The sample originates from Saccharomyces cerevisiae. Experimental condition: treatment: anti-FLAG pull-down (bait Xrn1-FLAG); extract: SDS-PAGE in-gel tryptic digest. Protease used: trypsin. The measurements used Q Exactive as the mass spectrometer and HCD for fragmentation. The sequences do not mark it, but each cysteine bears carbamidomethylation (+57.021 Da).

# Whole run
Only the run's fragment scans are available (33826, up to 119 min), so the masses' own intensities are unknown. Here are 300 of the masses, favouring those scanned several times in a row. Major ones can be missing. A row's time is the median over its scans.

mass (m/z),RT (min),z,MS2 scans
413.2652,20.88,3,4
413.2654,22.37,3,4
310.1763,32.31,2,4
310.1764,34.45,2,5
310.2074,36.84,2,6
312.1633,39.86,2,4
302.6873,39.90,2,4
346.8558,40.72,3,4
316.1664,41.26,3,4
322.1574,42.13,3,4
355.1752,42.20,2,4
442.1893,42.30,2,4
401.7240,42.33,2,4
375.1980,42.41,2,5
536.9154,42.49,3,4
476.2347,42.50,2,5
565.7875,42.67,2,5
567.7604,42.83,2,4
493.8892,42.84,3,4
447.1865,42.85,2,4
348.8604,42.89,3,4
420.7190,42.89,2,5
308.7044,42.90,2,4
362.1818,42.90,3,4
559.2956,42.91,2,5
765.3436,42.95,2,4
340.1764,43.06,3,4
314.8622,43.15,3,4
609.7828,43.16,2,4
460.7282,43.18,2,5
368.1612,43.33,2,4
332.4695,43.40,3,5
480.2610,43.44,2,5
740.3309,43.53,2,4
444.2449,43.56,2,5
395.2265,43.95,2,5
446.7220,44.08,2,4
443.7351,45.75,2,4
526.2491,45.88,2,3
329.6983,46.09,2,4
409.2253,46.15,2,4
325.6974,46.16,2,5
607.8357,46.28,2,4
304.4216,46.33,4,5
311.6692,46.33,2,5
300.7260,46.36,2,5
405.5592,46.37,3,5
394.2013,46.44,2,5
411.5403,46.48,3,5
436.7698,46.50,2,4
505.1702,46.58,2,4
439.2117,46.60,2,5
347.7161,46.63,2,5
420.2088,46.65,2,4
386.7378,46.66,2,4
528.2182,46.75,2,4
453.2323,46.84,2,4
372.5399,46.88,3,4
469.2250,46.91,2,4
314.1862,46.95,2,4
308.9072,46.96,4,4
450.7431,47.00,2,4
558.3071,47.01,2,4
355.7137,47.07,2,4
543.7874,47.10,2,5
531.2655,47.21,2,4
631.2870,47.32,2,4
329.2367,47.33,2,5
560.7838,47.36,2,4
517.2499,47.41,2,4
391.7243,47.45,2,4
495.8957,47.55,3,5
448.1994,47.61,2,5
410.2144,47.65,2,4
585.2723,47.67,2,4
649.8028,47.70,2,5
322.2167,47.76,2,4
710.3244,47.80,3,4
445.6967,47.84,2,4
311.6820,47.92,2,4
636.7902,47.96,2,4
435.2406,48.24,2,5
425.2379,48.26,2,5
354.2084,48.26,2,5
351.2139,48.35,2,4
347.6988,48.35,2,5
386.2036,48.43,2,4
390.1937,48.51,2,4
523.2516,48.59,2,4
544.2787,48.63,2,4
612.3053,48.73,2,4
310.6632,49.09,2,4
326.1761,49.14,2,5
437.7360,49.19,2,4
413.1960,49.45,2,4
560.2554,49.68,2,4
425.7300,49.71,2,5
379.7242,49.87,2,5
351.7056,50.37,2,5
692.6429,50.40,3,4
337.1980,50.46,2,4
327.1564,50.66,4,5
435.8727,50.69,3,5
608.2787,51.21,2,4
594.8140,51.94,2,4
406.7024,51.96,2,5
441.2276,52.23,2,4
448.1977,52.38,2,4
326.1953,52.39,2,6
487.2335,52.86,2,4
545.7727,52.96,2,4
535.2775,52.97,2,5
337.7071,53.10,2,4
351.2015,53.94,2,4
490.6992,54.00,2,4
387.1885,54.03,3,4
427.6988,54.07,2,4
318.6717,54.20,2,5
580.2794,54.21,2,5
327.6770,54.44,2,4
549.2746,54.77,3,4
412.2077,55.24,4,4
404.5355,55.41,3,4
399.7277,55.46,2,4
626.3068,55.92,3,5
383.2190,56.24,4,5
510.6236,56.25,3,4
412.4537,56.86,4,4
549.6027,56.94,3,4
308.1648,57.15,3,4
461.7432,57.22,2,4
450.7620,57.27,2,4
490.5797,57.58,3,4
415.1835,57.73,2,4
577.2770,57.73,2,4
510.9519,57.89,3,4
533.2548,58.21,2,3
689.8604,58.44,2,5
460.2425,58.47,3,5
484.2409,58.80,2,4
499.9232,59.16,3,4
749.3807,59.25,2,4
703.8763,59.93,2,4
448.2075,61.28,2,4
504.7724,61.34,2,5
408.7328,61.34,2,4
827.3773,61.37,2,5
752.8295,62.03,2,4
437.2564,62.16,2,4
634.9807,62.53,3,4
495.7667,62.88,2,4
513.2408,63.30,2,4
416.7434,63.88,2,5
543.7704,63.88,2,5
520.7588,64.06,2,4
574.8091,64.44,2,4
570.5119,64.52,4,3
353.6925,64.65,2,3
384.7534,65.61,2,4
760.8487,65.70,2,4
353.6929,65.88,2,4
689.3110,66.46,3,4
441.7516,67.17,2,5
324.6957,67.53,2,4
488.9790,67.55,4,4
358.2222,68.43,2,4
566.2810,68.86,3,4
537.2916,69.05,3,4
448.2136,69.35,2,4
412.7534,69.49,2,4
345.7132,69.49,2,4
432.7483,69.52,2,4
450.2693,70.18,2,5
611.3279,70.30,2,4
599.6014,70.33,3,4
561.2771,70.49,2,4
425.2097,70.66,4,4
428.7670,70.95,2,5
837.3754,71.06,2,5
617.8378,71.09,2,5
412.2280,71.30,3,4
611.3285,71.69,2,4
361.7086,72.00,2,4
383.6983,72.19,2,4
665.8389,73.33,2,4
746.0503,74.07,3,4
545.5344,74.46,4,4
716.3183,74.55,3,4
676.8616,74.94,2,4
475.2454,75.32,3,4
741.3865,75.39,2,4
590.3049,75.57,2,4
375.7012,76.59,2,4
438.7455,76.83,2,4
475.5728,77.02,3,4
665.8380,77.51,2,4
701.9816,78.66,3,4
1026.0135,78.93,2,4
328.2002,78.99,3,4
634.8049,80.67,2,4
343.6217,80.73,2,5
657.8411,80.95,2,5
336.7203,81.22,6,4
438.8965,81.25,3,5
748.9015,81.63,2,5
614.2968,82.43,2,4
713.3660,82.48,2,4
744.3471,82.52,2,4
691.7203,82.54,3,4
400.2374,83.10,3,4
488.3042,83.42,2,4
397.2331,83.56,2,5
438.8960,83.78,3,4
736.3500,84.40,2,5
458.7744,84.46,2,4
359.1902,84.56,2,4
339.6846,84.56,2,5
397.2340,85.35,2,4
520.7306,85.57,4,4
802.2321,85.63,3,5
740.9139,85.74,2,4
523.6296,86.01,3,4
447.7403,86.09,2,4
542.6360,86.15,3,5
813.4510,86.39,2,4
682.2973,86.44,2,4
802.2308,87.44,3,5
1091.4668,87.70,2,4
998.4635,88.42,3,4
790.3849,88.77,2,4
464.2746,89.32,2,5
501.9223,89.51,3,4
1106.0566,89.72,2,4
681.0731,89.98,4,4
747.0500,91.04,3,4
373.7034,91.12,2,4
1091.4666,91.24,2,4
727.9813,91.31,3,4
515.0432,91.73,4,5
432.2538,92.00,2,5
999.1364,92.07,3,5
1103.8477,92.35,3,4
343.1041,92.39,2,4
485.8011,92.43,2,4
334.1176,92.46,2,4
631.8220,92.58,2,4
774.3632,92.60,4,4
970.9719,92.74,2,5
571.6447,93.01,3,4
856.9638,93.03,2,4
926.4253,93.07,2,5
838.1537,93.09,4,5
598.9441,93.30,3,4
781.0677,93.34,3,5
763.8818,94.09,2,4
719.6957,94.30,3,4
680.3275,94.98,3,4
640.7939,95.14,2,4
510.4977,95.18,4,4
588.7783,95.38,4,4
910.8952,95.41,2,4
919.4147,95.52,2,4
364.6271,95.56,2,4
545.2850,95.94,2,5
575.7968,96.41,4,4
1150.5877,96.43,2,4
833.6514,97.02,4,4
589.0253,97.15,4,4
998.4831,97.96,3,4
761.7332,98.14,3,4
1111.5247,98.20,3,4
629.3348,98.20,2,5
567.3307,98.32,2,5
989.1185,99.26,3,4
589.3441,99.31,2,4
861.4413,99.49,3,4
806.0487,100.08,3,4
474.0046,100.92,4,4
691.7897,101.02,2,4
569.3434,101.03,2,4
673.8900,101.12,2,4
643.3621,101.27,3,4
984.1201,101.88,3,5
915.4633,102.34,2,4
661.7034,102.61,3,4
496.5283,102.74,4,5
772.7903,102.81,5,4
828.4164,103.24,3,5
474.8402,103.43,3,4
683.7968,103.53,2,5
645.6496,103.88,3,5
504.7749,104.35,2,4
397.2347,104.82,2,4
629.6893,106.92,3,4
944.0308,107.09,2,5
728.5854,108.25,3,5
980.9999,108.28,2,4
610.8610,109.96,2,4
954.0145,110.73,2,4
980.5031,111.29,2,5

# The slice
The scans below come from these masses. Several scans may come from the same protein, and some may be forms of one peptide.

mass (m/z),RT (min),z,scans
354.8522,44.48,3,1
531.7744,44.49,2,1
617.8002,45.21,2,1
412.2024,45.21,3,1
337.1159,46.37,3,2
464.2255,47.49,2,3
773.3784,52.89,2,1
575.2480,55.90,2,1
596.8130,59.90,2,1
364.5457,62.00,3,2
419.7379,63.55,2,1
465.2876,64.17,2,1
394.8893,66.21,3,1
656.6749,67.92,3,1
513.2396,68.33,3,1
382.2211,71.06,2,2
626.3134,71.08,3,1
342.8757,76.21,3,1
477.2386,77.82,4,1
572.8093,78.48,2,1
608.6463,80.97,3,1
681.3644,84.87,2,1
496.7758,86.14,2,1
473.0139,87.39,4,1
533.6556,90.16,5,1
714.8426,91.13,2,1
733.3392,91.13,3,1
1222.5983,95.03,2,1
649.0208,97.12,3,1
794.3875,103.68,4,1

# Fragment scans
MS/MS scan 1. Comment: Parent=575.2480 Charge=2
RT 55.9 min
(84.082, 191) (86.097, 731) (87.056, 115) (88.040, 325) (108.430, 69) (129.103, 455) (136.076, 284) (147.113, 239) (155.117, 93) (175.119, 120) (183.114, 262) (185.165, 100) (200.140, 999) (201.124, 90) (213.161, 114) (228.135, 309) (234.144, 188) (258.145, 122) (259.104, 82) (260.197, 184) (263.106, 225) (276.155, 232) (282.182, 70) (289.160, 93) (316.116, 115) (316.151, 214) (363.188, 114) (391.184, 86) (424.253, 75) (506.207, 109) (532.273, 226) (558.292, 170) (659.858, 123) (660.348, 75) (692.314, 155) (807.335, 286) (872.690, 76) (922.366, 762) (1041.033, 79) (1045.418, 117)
Likeliest peptide: NLDDSVDDEK (very strong)
Labelled peaks:
y1	147.113
y2	276.155
y3	391.184
y4	506.207
y6	692.314
y7	807.335
y8	922.366
b2	228.135
y1-18	129.103
y2-18	258.145
a1	87.056
a2	200.140
imm K-17	84.082
imm L/I	86.097
imm D	88.040

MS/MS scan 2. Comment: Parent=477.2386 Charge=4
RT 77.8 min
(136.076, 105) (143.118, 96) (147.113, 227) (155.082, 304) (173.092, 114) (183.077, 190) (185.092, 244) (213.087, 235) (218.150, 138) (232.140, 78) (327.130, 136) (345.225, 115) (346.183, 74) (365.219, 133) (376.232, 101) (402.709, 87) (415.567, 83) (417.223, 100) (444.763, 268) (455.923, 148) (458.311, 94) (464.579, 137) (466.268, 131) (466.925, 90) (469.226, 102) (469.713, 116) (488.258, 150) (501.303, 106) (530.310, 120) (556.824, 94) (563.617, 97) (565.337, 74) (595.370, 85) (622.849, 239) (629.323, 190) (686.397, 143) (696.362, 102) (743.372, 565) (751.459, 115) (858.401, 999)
Likeliest peptide: EAENAM[Oxidation]DQLHGVHLLGR (very strong)
Labelled peaks:
y2	232.140
y3	345.225
y4	458.311
y5	595.370
y7	751.459
y7^2	376.232
y8^2	444.763
y9^2	501.303
y10^2	565.337
y11^2	622.849
y11^3	415.567
y12^2	696.362
y12^3	464.579
y13^3	488.258
y10-17^2	556.824
b2-18	183.077
a2	173.092

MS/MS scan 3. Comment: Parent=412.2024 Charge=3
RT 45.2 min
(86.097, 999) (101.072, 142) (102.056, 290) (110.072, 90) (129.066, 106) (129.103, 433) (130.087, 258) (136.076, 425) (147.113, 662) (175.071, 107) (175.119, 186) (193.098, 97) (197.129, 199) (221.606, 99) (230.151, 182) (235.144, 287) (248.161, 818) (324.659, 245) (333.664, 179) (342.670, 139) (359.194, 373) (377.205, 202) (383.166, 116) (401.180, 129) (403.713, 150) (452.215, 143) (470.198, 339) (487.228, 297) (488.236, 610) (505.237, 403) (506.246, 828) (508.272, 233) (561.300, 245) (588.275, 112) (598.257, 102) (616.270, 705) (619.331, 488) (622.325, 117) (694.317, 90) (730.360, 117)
Likeliest peptide: ERDSQLEETK (very strong)
Labelled peaks:
y1	147.113
y2	248.161
y3	377.205
y4	506.246
y5	619.331
b3	401.180
b5	616.270
y1-18	129.103
y1-17	130.087
y2-18	230.151
y3-18	359.194
y4-18	488.236
y6-17	730.360
b3-18	383.166
b4-18	470.198
b5-18	598.257
a1	102.056
a5	588.275
int RDSQ	487.228
imm L/I	86.097
imm Q	101.072

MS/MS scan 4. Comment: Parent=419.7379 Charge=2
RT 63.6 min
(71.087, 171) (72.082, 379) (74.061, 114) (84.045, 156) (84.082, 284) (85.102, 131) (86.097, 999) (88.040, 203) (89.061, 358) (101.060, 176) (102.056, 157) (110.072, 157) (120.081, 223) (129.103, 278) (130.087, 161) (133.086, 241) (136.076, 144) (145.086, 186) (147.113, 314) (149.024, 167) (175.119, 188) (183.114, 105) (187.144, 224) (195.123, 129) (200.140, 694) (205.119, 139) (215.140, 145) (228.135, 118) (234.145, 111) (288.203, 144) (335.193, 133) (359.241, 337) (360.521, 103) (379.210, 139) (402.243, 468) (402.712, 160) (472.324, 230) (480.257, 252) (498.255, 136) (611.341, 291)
Likeliest peptide: NILYTSK (very strong)
Labelled peaks:
y1	147.113
y2	234.145
y3	335.193
y4	498.255
y5	611.341
b2	228.135
y1-18	129.103
y1-17	130.087
a2	200.140
imm T	74.061
imm K-17	84.082
imm L/I	86.097
imm Y	136.076

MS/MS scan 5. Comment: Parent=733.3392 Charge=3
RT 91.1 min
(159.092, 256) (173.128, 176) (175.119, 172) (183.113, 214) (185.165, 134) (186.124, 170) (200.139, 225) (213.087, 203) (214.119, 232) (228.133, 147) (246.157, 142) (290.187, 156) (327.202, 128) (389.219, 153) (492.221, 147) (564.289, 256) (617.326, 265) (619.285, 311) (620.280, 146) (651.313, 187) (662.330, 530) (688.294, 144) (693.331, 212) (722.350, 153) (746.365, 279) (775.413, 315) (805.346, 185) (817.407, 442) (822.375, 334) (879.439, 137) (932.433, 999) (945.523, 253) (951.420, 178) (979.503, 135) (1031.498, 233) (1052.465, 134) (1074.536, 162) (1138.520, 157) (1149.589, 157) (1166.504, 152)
Likeliest peptide: LVM[Oxidation]QYAEEDAVDAEEEIAR selected as M+1 (very strong)
Labelled peaks:
y1	175.119
y2	246.157
y5	617.326
y6	746.365
y7	817.407
y8	932.433
y9	1031.498
b5	651.313
b6	722.350
b10	1166.504
a2	185.165

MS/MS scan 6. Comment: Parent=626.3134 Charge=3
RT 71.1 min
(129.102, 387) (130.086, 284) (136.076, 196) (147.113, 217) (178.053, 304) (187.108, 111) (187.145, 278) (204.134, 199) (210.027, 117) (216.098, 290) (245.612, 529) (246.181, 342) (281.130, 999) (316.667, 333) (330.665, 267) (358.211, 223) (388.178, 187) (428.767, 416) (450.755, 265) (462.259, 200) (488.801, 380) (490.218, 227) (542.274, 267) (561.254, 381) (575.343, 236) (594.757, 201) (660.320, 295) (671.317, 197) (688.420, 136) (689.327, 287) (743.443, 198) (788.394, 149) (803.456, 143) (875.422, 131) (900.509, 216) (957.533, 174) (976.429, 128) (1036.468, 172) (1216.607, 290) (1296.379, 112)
Likeliest peptide: HSHQAVN[Deamidated]GSGPDLITDVK selected as M+1 (strong)
Labelled peaks:
y1	147.113
y2	246.181
y4	462.259
y5	575.343
y6	688.420
y7	803.456
y8	900.509
y8^2	450.755
y9	957.533
y12	1216.607
b4	490.218
b4^2	245.612
b5	561.254
b5^2	281.130
b6	660.320
b6^2	330.665
b7^2	388.178
b10	976.429
b12^2	594.757
y1-18	129.102
y1-17	130.086

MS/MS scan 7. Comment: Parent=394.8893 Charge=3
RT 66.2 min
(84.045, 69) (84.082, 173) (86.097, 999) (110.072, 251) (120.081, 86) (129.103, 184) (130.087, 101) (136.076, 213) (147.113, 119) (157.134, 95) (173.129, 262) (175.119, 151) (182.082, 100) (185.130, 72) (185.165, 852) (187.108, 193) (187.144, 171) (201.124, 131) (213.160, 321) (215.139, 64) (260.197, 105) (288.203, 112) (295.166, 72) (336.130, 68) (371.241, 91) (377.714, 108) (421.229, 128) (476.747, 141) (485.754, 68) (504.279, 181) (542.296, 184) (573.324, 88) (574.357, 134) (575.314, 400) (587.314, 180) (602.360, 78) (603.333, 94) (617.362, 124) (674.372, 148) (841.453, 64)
Likeliest peptide: VLESHISEIR (very strong)
Labelled peaks:
y1	175.119
y2	288.203
y4	504.279
y5	617.362
y6^2	377.714
y7	841.453
y7^2	421.229
y8^2	485.754
y9^2	542.296
b2	213.160
y8-18^2	476.747
a2	185.165
int IS-28	173.129
int IS	201.124
imm E-18	84.045
imm L/I	86.097
imm H	110.072

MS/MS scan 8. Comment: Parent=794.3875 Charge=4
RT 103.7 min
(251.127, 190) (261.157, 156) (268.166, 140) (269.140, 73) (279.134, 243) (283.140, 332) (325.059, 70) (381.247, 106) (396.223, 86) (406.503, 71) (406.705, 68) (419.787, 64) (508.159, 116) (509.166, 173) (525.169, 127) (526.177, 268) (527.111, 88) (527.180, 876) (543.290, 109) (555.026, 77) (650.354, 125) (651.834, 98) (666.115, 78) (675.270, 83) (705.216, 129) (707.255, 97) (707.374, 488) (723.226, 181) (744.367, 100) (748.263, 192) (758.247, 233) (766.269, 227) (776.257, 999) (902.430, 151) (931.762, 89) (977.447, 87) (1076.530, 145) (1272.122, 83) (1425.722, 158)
Likeliest peptide: no confident match

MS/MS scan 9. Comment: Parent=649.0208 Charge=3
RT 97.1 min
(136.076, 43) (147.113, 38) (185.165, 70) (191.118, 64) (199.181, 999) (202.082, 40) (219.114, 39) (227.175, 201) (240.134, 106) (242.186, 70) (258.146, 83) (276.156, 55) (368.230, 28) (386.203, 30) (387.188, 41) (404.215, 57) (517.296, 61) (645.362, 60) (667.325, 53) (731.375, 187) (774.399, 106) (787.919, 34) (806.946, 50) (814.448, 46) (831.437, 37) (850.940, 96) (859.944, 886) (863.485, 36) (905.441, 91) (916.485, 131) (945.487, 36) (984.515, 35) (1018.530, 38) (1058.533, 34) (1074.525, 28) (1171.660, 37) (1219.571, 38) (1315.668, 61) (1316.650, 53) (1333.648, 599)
Likeliest peptide: ILAWRTLDTTVHDYLK (moderate)
Labelled peaks:
y1	147.113
y14^2	859.944
y15^2	916.485
b2	227.175
b10	1171.660
y2-18	242.186
y9-17	1074.525
y14-18^2	850.940
a2	199.181
imm Y	136.076

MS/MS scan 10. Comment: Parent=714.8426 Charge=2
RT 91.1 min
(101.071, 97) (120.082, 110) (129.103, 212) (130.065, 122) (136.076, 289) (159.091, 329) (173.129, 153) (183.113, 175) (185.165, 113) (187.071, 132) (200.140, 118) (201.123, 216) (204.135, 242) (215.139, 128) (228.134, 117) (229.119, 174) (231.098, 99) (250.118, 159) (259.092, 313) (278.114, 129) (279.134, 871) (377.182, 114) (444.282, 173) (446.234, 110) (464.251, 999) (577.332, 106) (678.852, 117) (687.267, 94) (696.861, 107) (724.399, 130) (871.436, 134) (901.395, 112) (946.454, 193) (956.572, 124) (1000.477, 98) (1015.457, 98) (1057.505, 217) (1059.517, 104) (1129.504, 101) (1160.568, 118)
Likeliest peptide: EELGEM[Oxidation]FLPYGK (very strong)
Labelled peaks:
y2	204.135
y4	464.251
y5	577.332
y6	724.399
y7	871.436
y8	1000.477
y9	1057.505
b2	259.092
y1-18	129.103
b6-18	687.267
a2	231.098
imm F	120.082
imm Y	136.076

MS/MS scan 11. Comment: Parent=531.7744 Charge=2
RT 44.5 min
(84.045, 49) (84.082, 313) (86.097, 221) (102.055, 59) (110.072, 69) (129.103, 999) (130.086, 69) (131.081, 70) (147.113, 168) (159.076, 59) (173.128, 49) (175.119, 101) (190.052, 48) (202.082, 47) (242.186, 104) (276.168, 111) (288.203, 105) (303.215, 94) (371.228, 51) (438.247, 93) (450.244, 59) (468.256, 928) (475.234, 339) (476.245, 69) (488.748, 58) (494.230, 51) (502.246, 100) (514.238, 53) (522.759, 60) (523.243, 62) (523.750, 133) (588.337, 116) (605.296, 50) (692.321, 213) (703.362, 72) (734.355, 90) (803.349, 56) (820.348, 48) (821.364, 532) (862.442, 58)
Likeliest peptide: IKESEAETR (very strong)
Labelled peaks:
y1	175.119
y2	276.168
y4	476.245
y6	692.321
y7	821.364
y8^2	475.234
b2	242.186
b3	371.228
y7-18	803.349
imm E-18	84.045
imm K-17	84.082
imm L/I	86.097
imm E	102.055

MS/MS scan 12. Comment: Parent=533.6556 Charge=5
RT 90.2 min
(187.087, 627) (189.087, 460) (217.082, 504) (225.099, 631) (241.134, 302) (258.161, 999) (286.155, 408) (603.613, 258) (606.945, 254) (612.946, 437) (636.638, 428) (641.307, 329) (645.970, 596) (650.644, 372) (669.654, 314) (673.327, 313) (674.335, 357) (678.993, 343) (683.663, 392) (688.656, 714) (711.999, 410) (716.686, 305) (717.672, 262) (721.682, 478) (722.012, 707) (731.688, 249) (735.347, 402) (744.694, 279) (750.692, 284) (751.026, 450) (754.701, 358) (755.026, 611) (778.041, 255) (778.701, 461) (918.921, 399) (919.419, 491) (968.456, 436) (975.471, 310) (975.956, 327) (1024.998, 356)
Likeliest peptide: unidentified

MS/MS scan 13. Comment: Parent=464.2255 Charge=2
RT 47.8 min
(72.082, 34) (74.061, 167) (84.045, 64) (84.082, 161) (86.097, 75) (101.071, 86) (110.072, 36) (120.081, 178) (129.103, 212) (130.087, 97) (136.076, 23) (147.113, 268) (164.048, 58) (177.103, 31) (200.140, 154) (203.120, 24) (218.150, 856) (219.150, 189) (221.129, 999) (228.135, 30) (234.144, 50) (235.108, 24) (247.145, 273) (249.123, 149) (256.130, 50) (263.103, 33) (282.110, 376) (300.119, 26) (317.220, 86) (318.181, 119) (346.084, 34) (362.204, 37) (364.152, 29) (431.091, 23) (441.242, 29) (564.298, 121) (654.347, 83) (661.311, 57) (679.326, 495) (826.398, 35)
Likeliest peptide: TFDTTQSK (very strong)
Labelled peaks:
y1	147.113
y2	234.144
y3	362.204
y5	564.298
y6	679.326
y7	826.398
b2	249.123
b3	364.152
y1-18	129.103
y1-17	130.087
y6-18	661.311
a1	74.061
a2	221.129
int FD-28	235.108
int FD	263.103
imm Q-17	84.045
imm K-17	84.082
imm Q	101.071
imm F	120.081

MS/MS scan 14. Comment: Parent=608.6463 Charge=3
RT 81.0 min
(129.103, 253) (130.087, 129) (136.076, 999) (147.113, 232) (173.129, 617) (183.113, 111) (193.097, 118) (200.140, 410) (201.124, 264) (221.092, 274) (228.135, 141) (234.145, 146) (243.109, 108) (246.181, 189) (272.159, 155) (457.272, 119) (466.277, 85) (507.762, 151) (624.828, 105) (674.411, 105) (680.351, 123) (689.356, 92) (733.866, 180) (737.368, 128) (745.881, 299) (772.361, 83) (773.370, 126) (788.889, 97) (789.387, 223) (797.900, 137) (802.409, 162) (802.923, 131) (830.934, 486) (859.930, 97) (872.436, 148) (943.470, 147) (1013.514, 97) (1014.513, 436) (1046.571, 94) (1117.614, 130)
Likeliest peptide: YGLNQMADEKESLVVK (very strong)
Labelled peaks:
y1	147.113
y2	246.181
y3^2	173.129
y6	674.411
y8^2	466.277
y9	1046.571
y10	1117.614
y11^2	624.828
y13^2	745.881
y15^2	830.934
b2	221.092
y1-18	129.103
y1-17	130.087
y8-18^2	457.272
y12-17^2	680.351
y13-17^2	737.368
a2	193.097
int SL-18	183.113
int LN-28	200.140
int SL	201.124
int LN	228.135
int NQ	243.109
imm Y	136.076

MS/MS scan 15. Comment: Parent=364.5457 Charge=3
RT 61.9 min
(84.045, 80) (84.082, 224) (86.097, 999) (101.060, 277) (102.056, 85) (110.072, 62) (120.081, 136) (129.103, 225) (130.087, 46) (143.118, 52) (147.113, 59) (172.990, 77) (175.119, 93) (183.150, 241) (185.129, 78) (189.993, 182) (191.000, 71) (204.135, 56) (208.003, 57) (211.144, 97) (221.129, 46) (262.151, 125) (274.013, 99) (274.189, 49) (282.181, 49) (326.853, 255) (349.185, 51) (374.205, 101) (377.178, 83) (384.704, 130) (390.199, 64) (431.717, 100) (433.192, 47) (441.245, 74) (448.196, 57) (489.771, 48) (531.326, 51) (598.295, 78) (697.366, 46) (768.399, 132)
Likeliest peptide: LPIAVAHGEGK (very strong)
Labelled peaks:
y1	147.113
y2	204.135
y4	390.199
y6	598.295
y7	697.366
y7^2	349.185
y8	768.399
y8^2	384.704
y9^2	441.245
y10^2	489.771
y10^3	326.853
b2	211.144
y1-18	129.103
y1-17	130.087
a2	183.150
int IA	185.129
int PIA	282.181
imm E-18	84.045
imm K-17	84.082
imm L/I	86.097
imm E	102.056
imm H	110.072

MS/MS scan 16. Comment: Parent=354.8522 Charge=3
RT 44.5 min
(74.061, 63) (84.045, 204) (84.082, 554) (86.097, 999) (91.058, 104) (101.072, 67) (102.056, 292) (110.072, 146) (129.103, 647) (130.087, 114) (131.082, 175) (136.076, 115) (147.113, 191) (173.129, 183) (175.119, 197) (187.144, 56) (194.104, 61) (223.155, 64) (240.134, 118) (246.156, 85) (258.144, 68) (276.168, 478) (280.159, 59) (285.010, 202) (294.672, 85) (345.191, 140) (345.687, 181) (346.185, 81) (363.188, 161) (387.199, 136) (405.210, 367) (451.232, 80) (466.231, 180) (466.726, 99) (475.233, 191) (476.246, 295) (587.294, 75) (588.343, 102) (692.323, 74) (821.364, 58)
Same neutral mass as scan 11, at another charge and at about the same time. Recurring here: scan 11's y1, y2, y4, y6, y7 and y8^2.
Likeliest peptide: IKESEAETR (very strong)
Labelled peaks:
y1	175.119
y2	276.168
y3	405.210
y4	476.246
y6	692.323
y7	821.364
y8^2	475.233
y3-18	387.199
y3-18^2	194.104
y8-18^2	466.231
int KE-18	240.134
int KE	258.144
imm T	74.061
imm E-18	84.045
imm K-17	84.082
imm L/I	86.097
imm E	102.056

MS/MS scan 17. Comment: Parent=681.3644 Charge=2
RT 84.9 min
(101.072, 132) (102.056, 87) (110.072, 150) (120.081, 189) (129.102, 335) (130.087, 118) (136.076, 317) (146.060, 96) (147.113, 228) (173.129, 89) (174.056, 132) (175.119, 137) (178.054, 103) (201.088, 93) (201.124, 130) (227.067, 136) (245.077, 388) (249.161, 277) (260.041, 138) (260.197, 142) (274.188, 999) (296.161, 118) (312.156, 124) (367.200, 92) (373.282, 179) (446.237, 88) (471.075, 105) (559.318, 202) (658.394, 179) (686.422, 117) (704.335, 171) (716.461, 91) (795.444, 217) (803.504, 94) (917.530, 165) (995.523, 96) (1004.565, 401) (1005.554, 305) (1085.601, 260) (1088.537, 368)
Likeliest peptide: [Gln->pyro-Glu]-QALAEAHVIGDVR (very strong)
Labelled peaks:
y1	175.119
y2	274.188
y4	446.237
y5	559.318
y6	658.394
y7	795.444
y9	995.523
b3	296.161
b4	367.200
b7	704.335
b11	1088.537
imm Q	101.072
imm E	102.056
imm H	110.072

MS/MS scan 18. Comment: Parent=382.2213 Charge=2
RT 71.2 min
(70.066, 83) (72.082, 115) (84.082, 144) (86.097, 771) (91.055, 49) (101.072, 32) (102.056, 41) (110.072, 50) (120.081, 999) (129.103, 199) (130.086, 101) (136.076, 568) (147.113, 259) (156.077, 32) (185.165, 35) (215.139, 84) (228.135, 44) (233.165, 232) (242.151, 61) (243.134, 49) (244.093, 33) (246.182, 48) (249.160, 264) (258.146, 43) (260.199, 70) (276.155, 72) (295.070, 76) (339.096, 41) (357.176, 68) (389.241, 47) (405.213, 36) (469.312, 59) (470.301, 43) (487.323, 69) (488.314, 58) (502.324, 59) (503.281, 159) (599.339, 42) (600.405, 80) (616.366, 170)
Likeliest peptide: GFGEILK (weak); or FADAIVK (very weak)
More than one peptide fits the precursor and some of the fragments.
Labelled peaks (top candidate):
y1	147.113
y2	260.199
y4	502.324
y1-18	129.103
y1-17	130.086
int EI-28	215.139
int EI	243.134
imm K-17	84.082
imm L/I	86.097
imm E	102.056
imm F	120.081

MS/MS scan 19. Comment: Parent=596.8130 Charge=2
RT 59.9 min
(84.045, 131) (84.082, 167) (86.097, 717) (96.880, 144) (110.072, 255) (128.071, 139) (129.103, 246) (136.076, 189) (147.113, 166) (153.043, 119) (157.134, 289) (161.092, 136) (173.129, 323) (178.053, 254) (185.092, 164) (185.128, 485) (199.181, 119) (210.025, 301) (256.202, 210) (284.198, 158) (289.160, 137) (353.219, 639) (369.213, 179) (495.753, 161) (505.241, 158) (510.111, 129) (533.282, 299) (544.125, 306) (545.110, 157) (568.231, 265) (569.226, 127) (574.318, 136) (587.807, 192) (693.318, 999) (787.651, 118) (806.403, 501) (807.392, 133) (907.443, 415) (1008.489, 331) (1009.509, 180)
Likeliest peptide: LATTLSTSENR (very strong)
Labelled peaks:
y2	289.160
y4	505.241
y6	693.318
y7	806.403
y8	907.443
y9	1008.489
b2	185.128
y9-18^2	495.753
b4-18	369.213
a2	157.134
parent-18^2	587.807
imm E-18	84.045
imm L/I	86.097

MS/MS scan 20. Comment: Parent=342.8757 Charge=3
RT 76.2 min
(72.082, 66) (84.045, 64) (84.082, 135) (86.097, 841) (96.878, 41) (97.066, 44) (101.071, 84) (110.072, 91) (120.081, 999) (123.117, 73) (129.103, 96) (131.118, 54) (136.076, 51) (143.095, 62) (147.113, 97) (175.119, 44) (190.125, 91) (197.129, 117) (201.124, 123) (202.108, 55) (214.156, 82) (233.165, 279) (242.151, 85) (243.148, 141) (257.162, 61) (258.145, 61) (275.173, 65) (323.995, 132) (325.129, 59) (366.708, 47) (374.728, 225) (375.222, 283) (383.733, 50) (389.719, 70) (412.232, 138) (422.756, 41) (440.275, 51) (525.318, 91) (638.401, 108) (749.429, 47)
Likeliest peptide: FIQLLHQK (very strong)
Labelled peaks:
y1	147.113
y2	275.173
y3	412.232
y4	525.318
y5	638.401
y6^2	383.733
y7^2	440.275
y1-18	129.103
y2-18	257.162
y2-17	258.145
y6-17	749.429
y6-17^2	375.222
b2-18	243.148
a2	233.165
int IQ-28	214.156
int IQ	242.151
imm Q-17	84.045
imm K-17	84.082
imm L/I	86.097
imm Q	101.071
imm H	110.072
imm F	120.081

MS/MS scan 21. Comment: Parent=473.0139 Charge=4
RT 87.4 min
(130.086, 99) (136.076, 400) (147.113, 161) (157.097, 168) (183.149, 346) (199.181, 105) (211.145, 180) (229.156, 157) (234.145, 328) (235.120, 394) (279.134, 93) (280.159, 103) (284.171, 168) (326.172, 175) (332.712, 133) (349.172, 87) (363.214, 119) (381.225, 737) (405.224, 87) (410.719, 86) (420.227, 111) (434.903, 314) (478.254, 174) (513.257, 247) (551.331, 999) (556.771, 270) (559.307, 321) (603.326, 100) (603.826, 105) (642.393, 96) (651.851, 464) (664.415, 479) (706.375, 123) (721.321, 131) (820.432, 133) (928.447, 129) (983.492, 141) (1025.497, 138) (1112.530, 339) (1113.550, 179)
Likeliest peptide: SPILHNTGYEILGLPHK (very strong)
Labelled peaks:
y1	147.113
y2	284.171
y3	381.225
y5	551.331
y6	664.415
y6^2	332.712
b8	820.432
b8^2	410.719
b9	983.492
b10	1112.530
b10^2	556.771
y1-17	130.086
y3-18	363.214
a2	157.097
int PI-28	183.149
int PI	211.145
int PH	235.120
int GLPH	405.224
imm Y	136.076

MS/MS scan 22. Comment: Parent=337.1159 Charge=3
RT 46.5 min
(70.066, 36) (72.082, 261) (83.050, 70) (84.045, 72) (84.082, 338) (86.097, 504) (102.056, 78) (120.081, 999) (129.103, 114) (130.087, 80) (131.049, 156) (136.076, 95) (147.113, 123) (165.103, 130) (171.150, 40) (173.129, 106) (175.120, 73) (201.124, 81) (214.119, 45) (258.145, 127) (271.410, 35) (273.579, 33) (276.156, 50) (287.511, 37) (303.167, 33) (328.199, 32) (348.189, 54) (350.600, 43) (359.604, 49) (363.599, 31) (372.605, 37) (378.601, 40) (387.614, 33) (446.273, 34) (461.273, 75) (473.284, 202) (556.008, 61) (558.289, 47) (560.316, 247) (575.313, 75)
Likeliest peptide: unknown

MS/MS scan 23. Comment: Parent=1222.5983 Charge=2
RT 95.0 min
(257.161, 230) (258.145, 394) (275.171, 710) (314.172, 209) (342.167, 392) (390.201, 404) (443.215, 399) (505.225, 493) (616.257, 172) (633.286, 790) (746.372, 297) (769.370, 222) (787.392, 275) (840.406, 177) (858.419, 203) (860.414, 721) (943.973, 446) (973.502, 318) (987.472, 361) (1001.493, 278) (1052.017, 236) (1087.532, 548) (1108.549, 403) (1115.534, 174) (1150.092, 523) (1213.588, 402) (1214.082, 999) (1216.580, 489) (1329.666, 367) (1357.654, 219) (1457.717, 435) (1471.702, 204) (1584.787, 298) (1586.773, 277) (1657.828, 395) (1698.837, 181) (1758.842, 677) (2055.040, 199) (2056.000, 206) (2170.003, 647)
Likeliest peptide: [Acetyl]-ADITDKTAEQLENLNIQDDQK (very strong)
Labelled peaks:
y2	275.171
y3	390.201
y4	505.225
y5	633.286
y6	746.372
y7	860.414
y8	973.502
y9	1087.532
y10	1216.580
y11	1329.666
y12	1457.717
y13	1586.773
y14	1657.828
y15	1758.842
y16^2	943.973
y17^2	1001.493
y18^2	1052.017
y19^2	1108.549
b3	342.167
b4	443.215
b7	787.392
b8	858.419
b9	987.472
b10	1115.534
b12	1357.654
b13	1471.702
b14	1584.787
b15	1698.837
b19	2170.003
y2-18	257.161
y2-17	258.145
y5-17	616.257
b7-18	769.370
b8-18	840.406
a3	314.172
parent-18^2	1213.588
parent-17^2	1214.082

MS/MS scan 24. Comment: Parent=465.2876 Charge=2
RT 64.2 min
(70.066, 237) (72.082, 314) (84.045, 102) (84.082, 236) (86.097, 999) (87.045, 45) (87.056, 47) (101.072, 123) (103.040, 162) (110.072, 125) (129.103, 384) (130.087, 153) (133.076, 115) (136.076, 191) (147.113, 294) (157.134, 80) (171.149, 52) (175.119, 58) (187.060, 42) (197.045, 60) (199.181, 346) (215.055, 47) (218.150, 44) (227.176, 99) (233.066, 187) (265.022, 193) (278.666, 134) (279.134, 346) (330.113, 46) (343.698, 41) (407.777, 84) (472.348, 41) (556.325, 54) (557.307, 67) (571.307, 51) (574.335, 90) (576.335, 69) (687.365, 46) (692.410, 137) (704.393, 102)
Likeliest peptide: DDKVILVK (strong)
Labelled peaks:
y1	147.113
y4	472.348
y7^2	407.777
b5	571.307
y1-18	129.103
y1-17	130.087
imm V	72.082
imm K-17	84.082
imm L/I	86.097

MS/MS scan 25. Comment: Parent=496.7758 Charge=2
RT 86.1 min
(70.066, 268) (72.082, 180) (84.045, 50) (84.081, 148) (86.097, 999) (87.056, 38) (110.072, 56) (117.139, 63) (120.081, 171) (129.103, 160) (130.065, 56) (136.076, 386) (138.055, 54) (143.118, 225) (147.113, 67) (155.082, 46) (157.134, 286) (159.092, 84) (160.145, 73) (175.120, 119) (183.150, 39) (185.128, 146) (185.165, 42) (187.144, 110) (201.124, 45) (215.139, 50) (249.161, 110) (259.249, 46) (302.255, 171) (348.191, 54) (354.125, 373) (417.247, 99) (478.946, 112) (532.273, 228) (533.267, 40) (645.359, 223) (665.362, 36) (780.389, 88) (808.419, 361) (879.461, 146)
Likeliest peptide: LAYLDLER (very strong)
Labelled peaks:
y1	175.120
y3	417.247
y4	532.273
y5	645.359
y6	808.419
y7	879.461
b2	185.128
b3	348.191
a2	157.134
imm E-18	84.045
imm L/I	86.097
imm Y	136.076

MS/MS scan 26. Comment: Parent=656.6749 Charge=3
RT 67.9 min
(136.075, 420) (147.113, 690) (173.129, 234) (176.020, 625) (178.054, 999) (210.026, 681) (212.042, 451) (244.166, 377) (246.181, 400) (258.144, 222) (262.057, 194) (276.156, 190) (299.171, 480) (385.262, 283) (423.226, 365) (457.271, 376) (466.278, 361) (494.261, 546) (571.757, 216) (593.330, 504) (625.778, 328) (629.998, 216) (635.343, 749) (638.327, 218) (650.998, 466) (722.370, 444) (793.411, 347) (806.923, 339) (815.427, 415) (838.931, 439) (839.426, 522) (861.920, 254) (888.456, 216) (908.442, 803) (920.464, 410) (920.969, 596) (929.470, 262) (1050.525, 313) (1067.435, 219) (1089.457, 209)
Relative to scan 14, this peptide measures about 144.09 Da heavier. Shared peaks include scan 14's y1, y2, y3^2 and y8^2.
Likeliest peptide: KYGLNQM[Oxidation]ADEKESLVVK (strong)
Labelled peaks:
y1	147.113
y2	246.181
y3^2	173.129
y8^2	466.278
y15^2	838.931
y16^2	920.464
b15^2	861.920
y8-18^2	457.271
parent-64^3	635.343
parent-17^3	650.998
imm Y	136.075
y15^2+i	839.426
y16^2+i	920.969

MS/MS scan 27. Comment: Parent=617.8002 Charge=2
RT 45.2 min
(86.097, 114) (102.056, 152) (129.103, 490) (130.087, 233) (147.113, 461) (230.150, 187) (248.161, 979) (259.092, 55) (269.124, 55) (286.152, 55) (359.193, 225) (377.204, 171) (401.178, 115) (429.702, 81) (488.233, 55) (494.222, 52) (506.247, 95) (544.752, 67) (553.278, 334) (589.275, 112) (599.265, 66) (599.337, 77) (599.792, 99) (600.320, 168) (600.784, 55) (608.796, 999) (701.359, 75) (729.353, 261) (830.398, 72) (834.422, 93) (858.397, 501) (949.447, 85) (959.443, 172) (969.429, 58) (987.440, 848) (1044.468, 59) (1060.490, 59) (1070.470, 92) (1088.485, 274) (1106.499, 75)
The same neutral mass as scan 3, at another charge and at about the same time. Recurring here: that scan's b3, y1, y2, y3 and y4.
Likeliest peptide: ERDSQLEETK (very strong)
Labelled peaks:
y1	147.113
y2	248.161
y3	377.204
y4	506.247
y7	834.422
y8	949.447
y9^2	553.278
b2	286.152
b3	401.178
b6	729.353
b7	858.397
b7^2	429.702
b8	987.440
b8^2	494.222
b9	1088.485
b9^2	544.752
y1-18	129.103
y1-17	130.087
y2-18	230.150
y3-18	359.193
y4-18	488.233
b2-17	269.124
b8-18	969.429
b9-18	1070.470
a1	102.056
a6	701.359
a7	830.398
a8	959.443
a9	1060.490
parent-18^2	608.796
int EE	259.092
imm L/I	86.097

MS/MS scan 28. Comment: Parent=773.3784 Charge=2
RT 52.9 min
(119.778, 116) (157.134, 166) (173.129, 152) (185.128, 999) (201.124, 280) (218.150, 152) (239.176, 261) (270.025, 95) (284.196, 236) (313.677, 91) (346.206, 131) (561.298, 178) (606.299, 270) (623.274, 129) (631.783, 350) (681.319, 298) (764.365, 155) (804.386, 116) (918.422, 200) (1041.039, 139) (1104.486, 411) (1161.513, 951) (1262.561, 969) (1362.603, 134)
Likeliest peptide: IAVTGGENNENTQAK (very strong)
Labelled peaks:
y2	218.150
y3	346.206
y5	561.298
y7	804.386
y8	918.422
y10	1104.486
y11	1161.513
y12	1262.561
y12^2	631.783
y13^2	681.319
b2	185.128
b3	284.196
y2-17	201.124
y12-17^2	623.274
a2	157.134
parent-18^2	764.365

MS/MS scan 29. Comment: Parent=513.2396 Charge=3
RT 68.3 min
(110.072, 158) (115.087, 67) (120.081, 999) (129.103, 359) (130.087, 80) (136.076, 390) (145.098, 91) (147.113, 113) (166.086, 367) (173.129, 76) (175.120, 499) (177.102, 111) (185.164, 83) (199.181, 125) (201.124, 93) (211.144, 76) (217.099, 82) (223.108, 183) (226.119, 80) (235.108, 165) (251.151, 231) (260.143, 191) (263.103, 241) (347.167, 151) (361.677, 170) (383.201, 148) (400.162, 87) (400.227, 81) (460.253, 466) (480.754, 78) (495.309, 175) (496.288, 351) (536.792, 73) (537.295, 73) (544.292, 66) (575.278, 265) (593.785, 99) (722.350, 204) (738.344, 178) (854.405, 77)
Likeliest peptide: KKLDVDDEENEGF (strong)
Labelled peaks:
y1	166.086
y2	223.108
b2^2	129.103
b10^2	593.785
imm F	120.081

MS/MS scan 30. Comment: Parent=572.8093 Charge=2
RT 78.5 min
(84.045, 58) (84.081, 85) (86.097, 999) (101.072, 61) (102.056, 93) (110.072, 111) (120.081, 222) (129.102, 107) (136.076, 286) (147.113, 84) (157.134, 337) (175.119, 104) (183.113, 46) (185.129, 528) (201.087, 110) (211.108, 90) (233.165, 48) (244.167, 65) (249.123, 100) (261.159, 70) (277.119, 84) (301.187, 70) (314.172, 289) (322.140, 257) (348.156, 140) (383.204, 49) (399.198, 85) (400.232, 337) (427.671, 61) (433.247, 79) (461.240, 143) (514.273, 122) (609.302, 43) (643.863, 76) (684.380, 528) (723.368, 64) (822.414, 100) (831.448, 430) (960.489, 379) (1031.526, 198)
Likeliest peptide: no peptide assigned

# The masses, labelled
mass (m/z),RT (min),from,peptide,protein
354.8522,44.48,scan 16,IKESEAETR,MRD1
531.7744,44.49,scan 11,IKESEAETR,MRD1
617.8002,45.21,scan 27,ERDSQLEETK,PAB1
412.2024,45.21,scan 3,ERDSQLEETK,PAB1
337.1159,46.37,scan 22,unknown,-
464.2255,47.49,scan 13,TFDTTQSK,HXK2 (or a close relative)
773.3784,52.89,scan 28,IAVTGGENNENTQAK,IST2
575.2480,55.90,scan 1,NLDDSVDDEK,PAB1
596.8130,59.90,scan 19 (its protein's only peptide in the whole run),LATTLSTSENR,TRS120 (rests on one peptide)
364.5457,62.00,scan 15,LPIAVAHGEGK,ADE6
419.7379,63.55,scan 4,NILYTSK,MRD1
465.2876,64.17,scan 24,DDKVILVK,MRD1
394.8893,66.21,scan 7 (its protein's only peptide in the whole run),VLESHISEIR,DSL1 (rests on one peptide)
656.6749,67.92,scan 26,KYGLNQM[Oxidation]ADEKESLVVK,PMA1
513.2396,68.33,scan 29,KKLDVDDEENEGF,MRD1
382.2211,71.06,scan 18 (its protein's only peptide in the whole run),GFGEILK (only a guess),"MRPL23, if the peptide is right (rests on one peptide)"
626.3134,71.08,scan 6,HSHQAVN[Deamidated]GSGPDLITDVK selected as M+1,MRD1
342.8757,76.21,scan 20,FIQLLHQK,TYW1
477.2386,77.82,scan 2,EAENAM[Oxidation]DQLHGVHLLGR,MRD1
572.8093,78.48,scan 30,unknown,-
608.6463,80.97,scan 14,YGLNQMADEKESLVVK,PMA1
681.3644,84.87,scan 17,[Gln->pyro-Glu]-QALAEAHVIGDVR,MRD1
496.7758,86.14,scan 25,LAYLDLER,LRO1
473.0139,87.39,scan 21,SPILHNTGYEILGLPHK,ARO1
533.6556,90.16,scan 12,unknown,-
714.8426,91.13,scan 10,EELGEM[Oxidation]FLPYGK,MRD1
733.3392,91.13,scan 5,LVM[Oxidation]QYAEEDAVDAEEEIAR selected as M+1,MRD1
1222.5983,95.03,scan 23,[Acetyl]-ADITDKTAEQLENLNIQDDQK,PAB1
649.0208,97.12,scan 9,ILAWRTLDTTVHDYLK (uncertain),"SEY1, if the peptide is right"
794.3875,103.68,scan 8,unknown,-

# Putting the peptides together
- Scans 1, 3, 23 and 27: 3 peptides of Polyadenylate-binding protein, cytoplasmic and nuclear (PAB1, P04147). These scans cover residues 2-22, 206-215 and 328-337 of its 577 residues.
- Scans 2, 4, 5, 6, 10, 11, 16, 17, 24 and 29: 9 peptides of Multiple RNA-binding domain-containing protein 1 (MRD1, Q06106). These scans cover residues 30-47, 294-302, 351-357, 495-507, 530-537, 546-557, 815-831, 833-851 and 875-887 of its 887 residues.
- Scans 14 and 26: 2 peptides of Plasma membrane ATPase 1 (PMA1, P05030). These scans cover residues 99-115 of its 918 residues.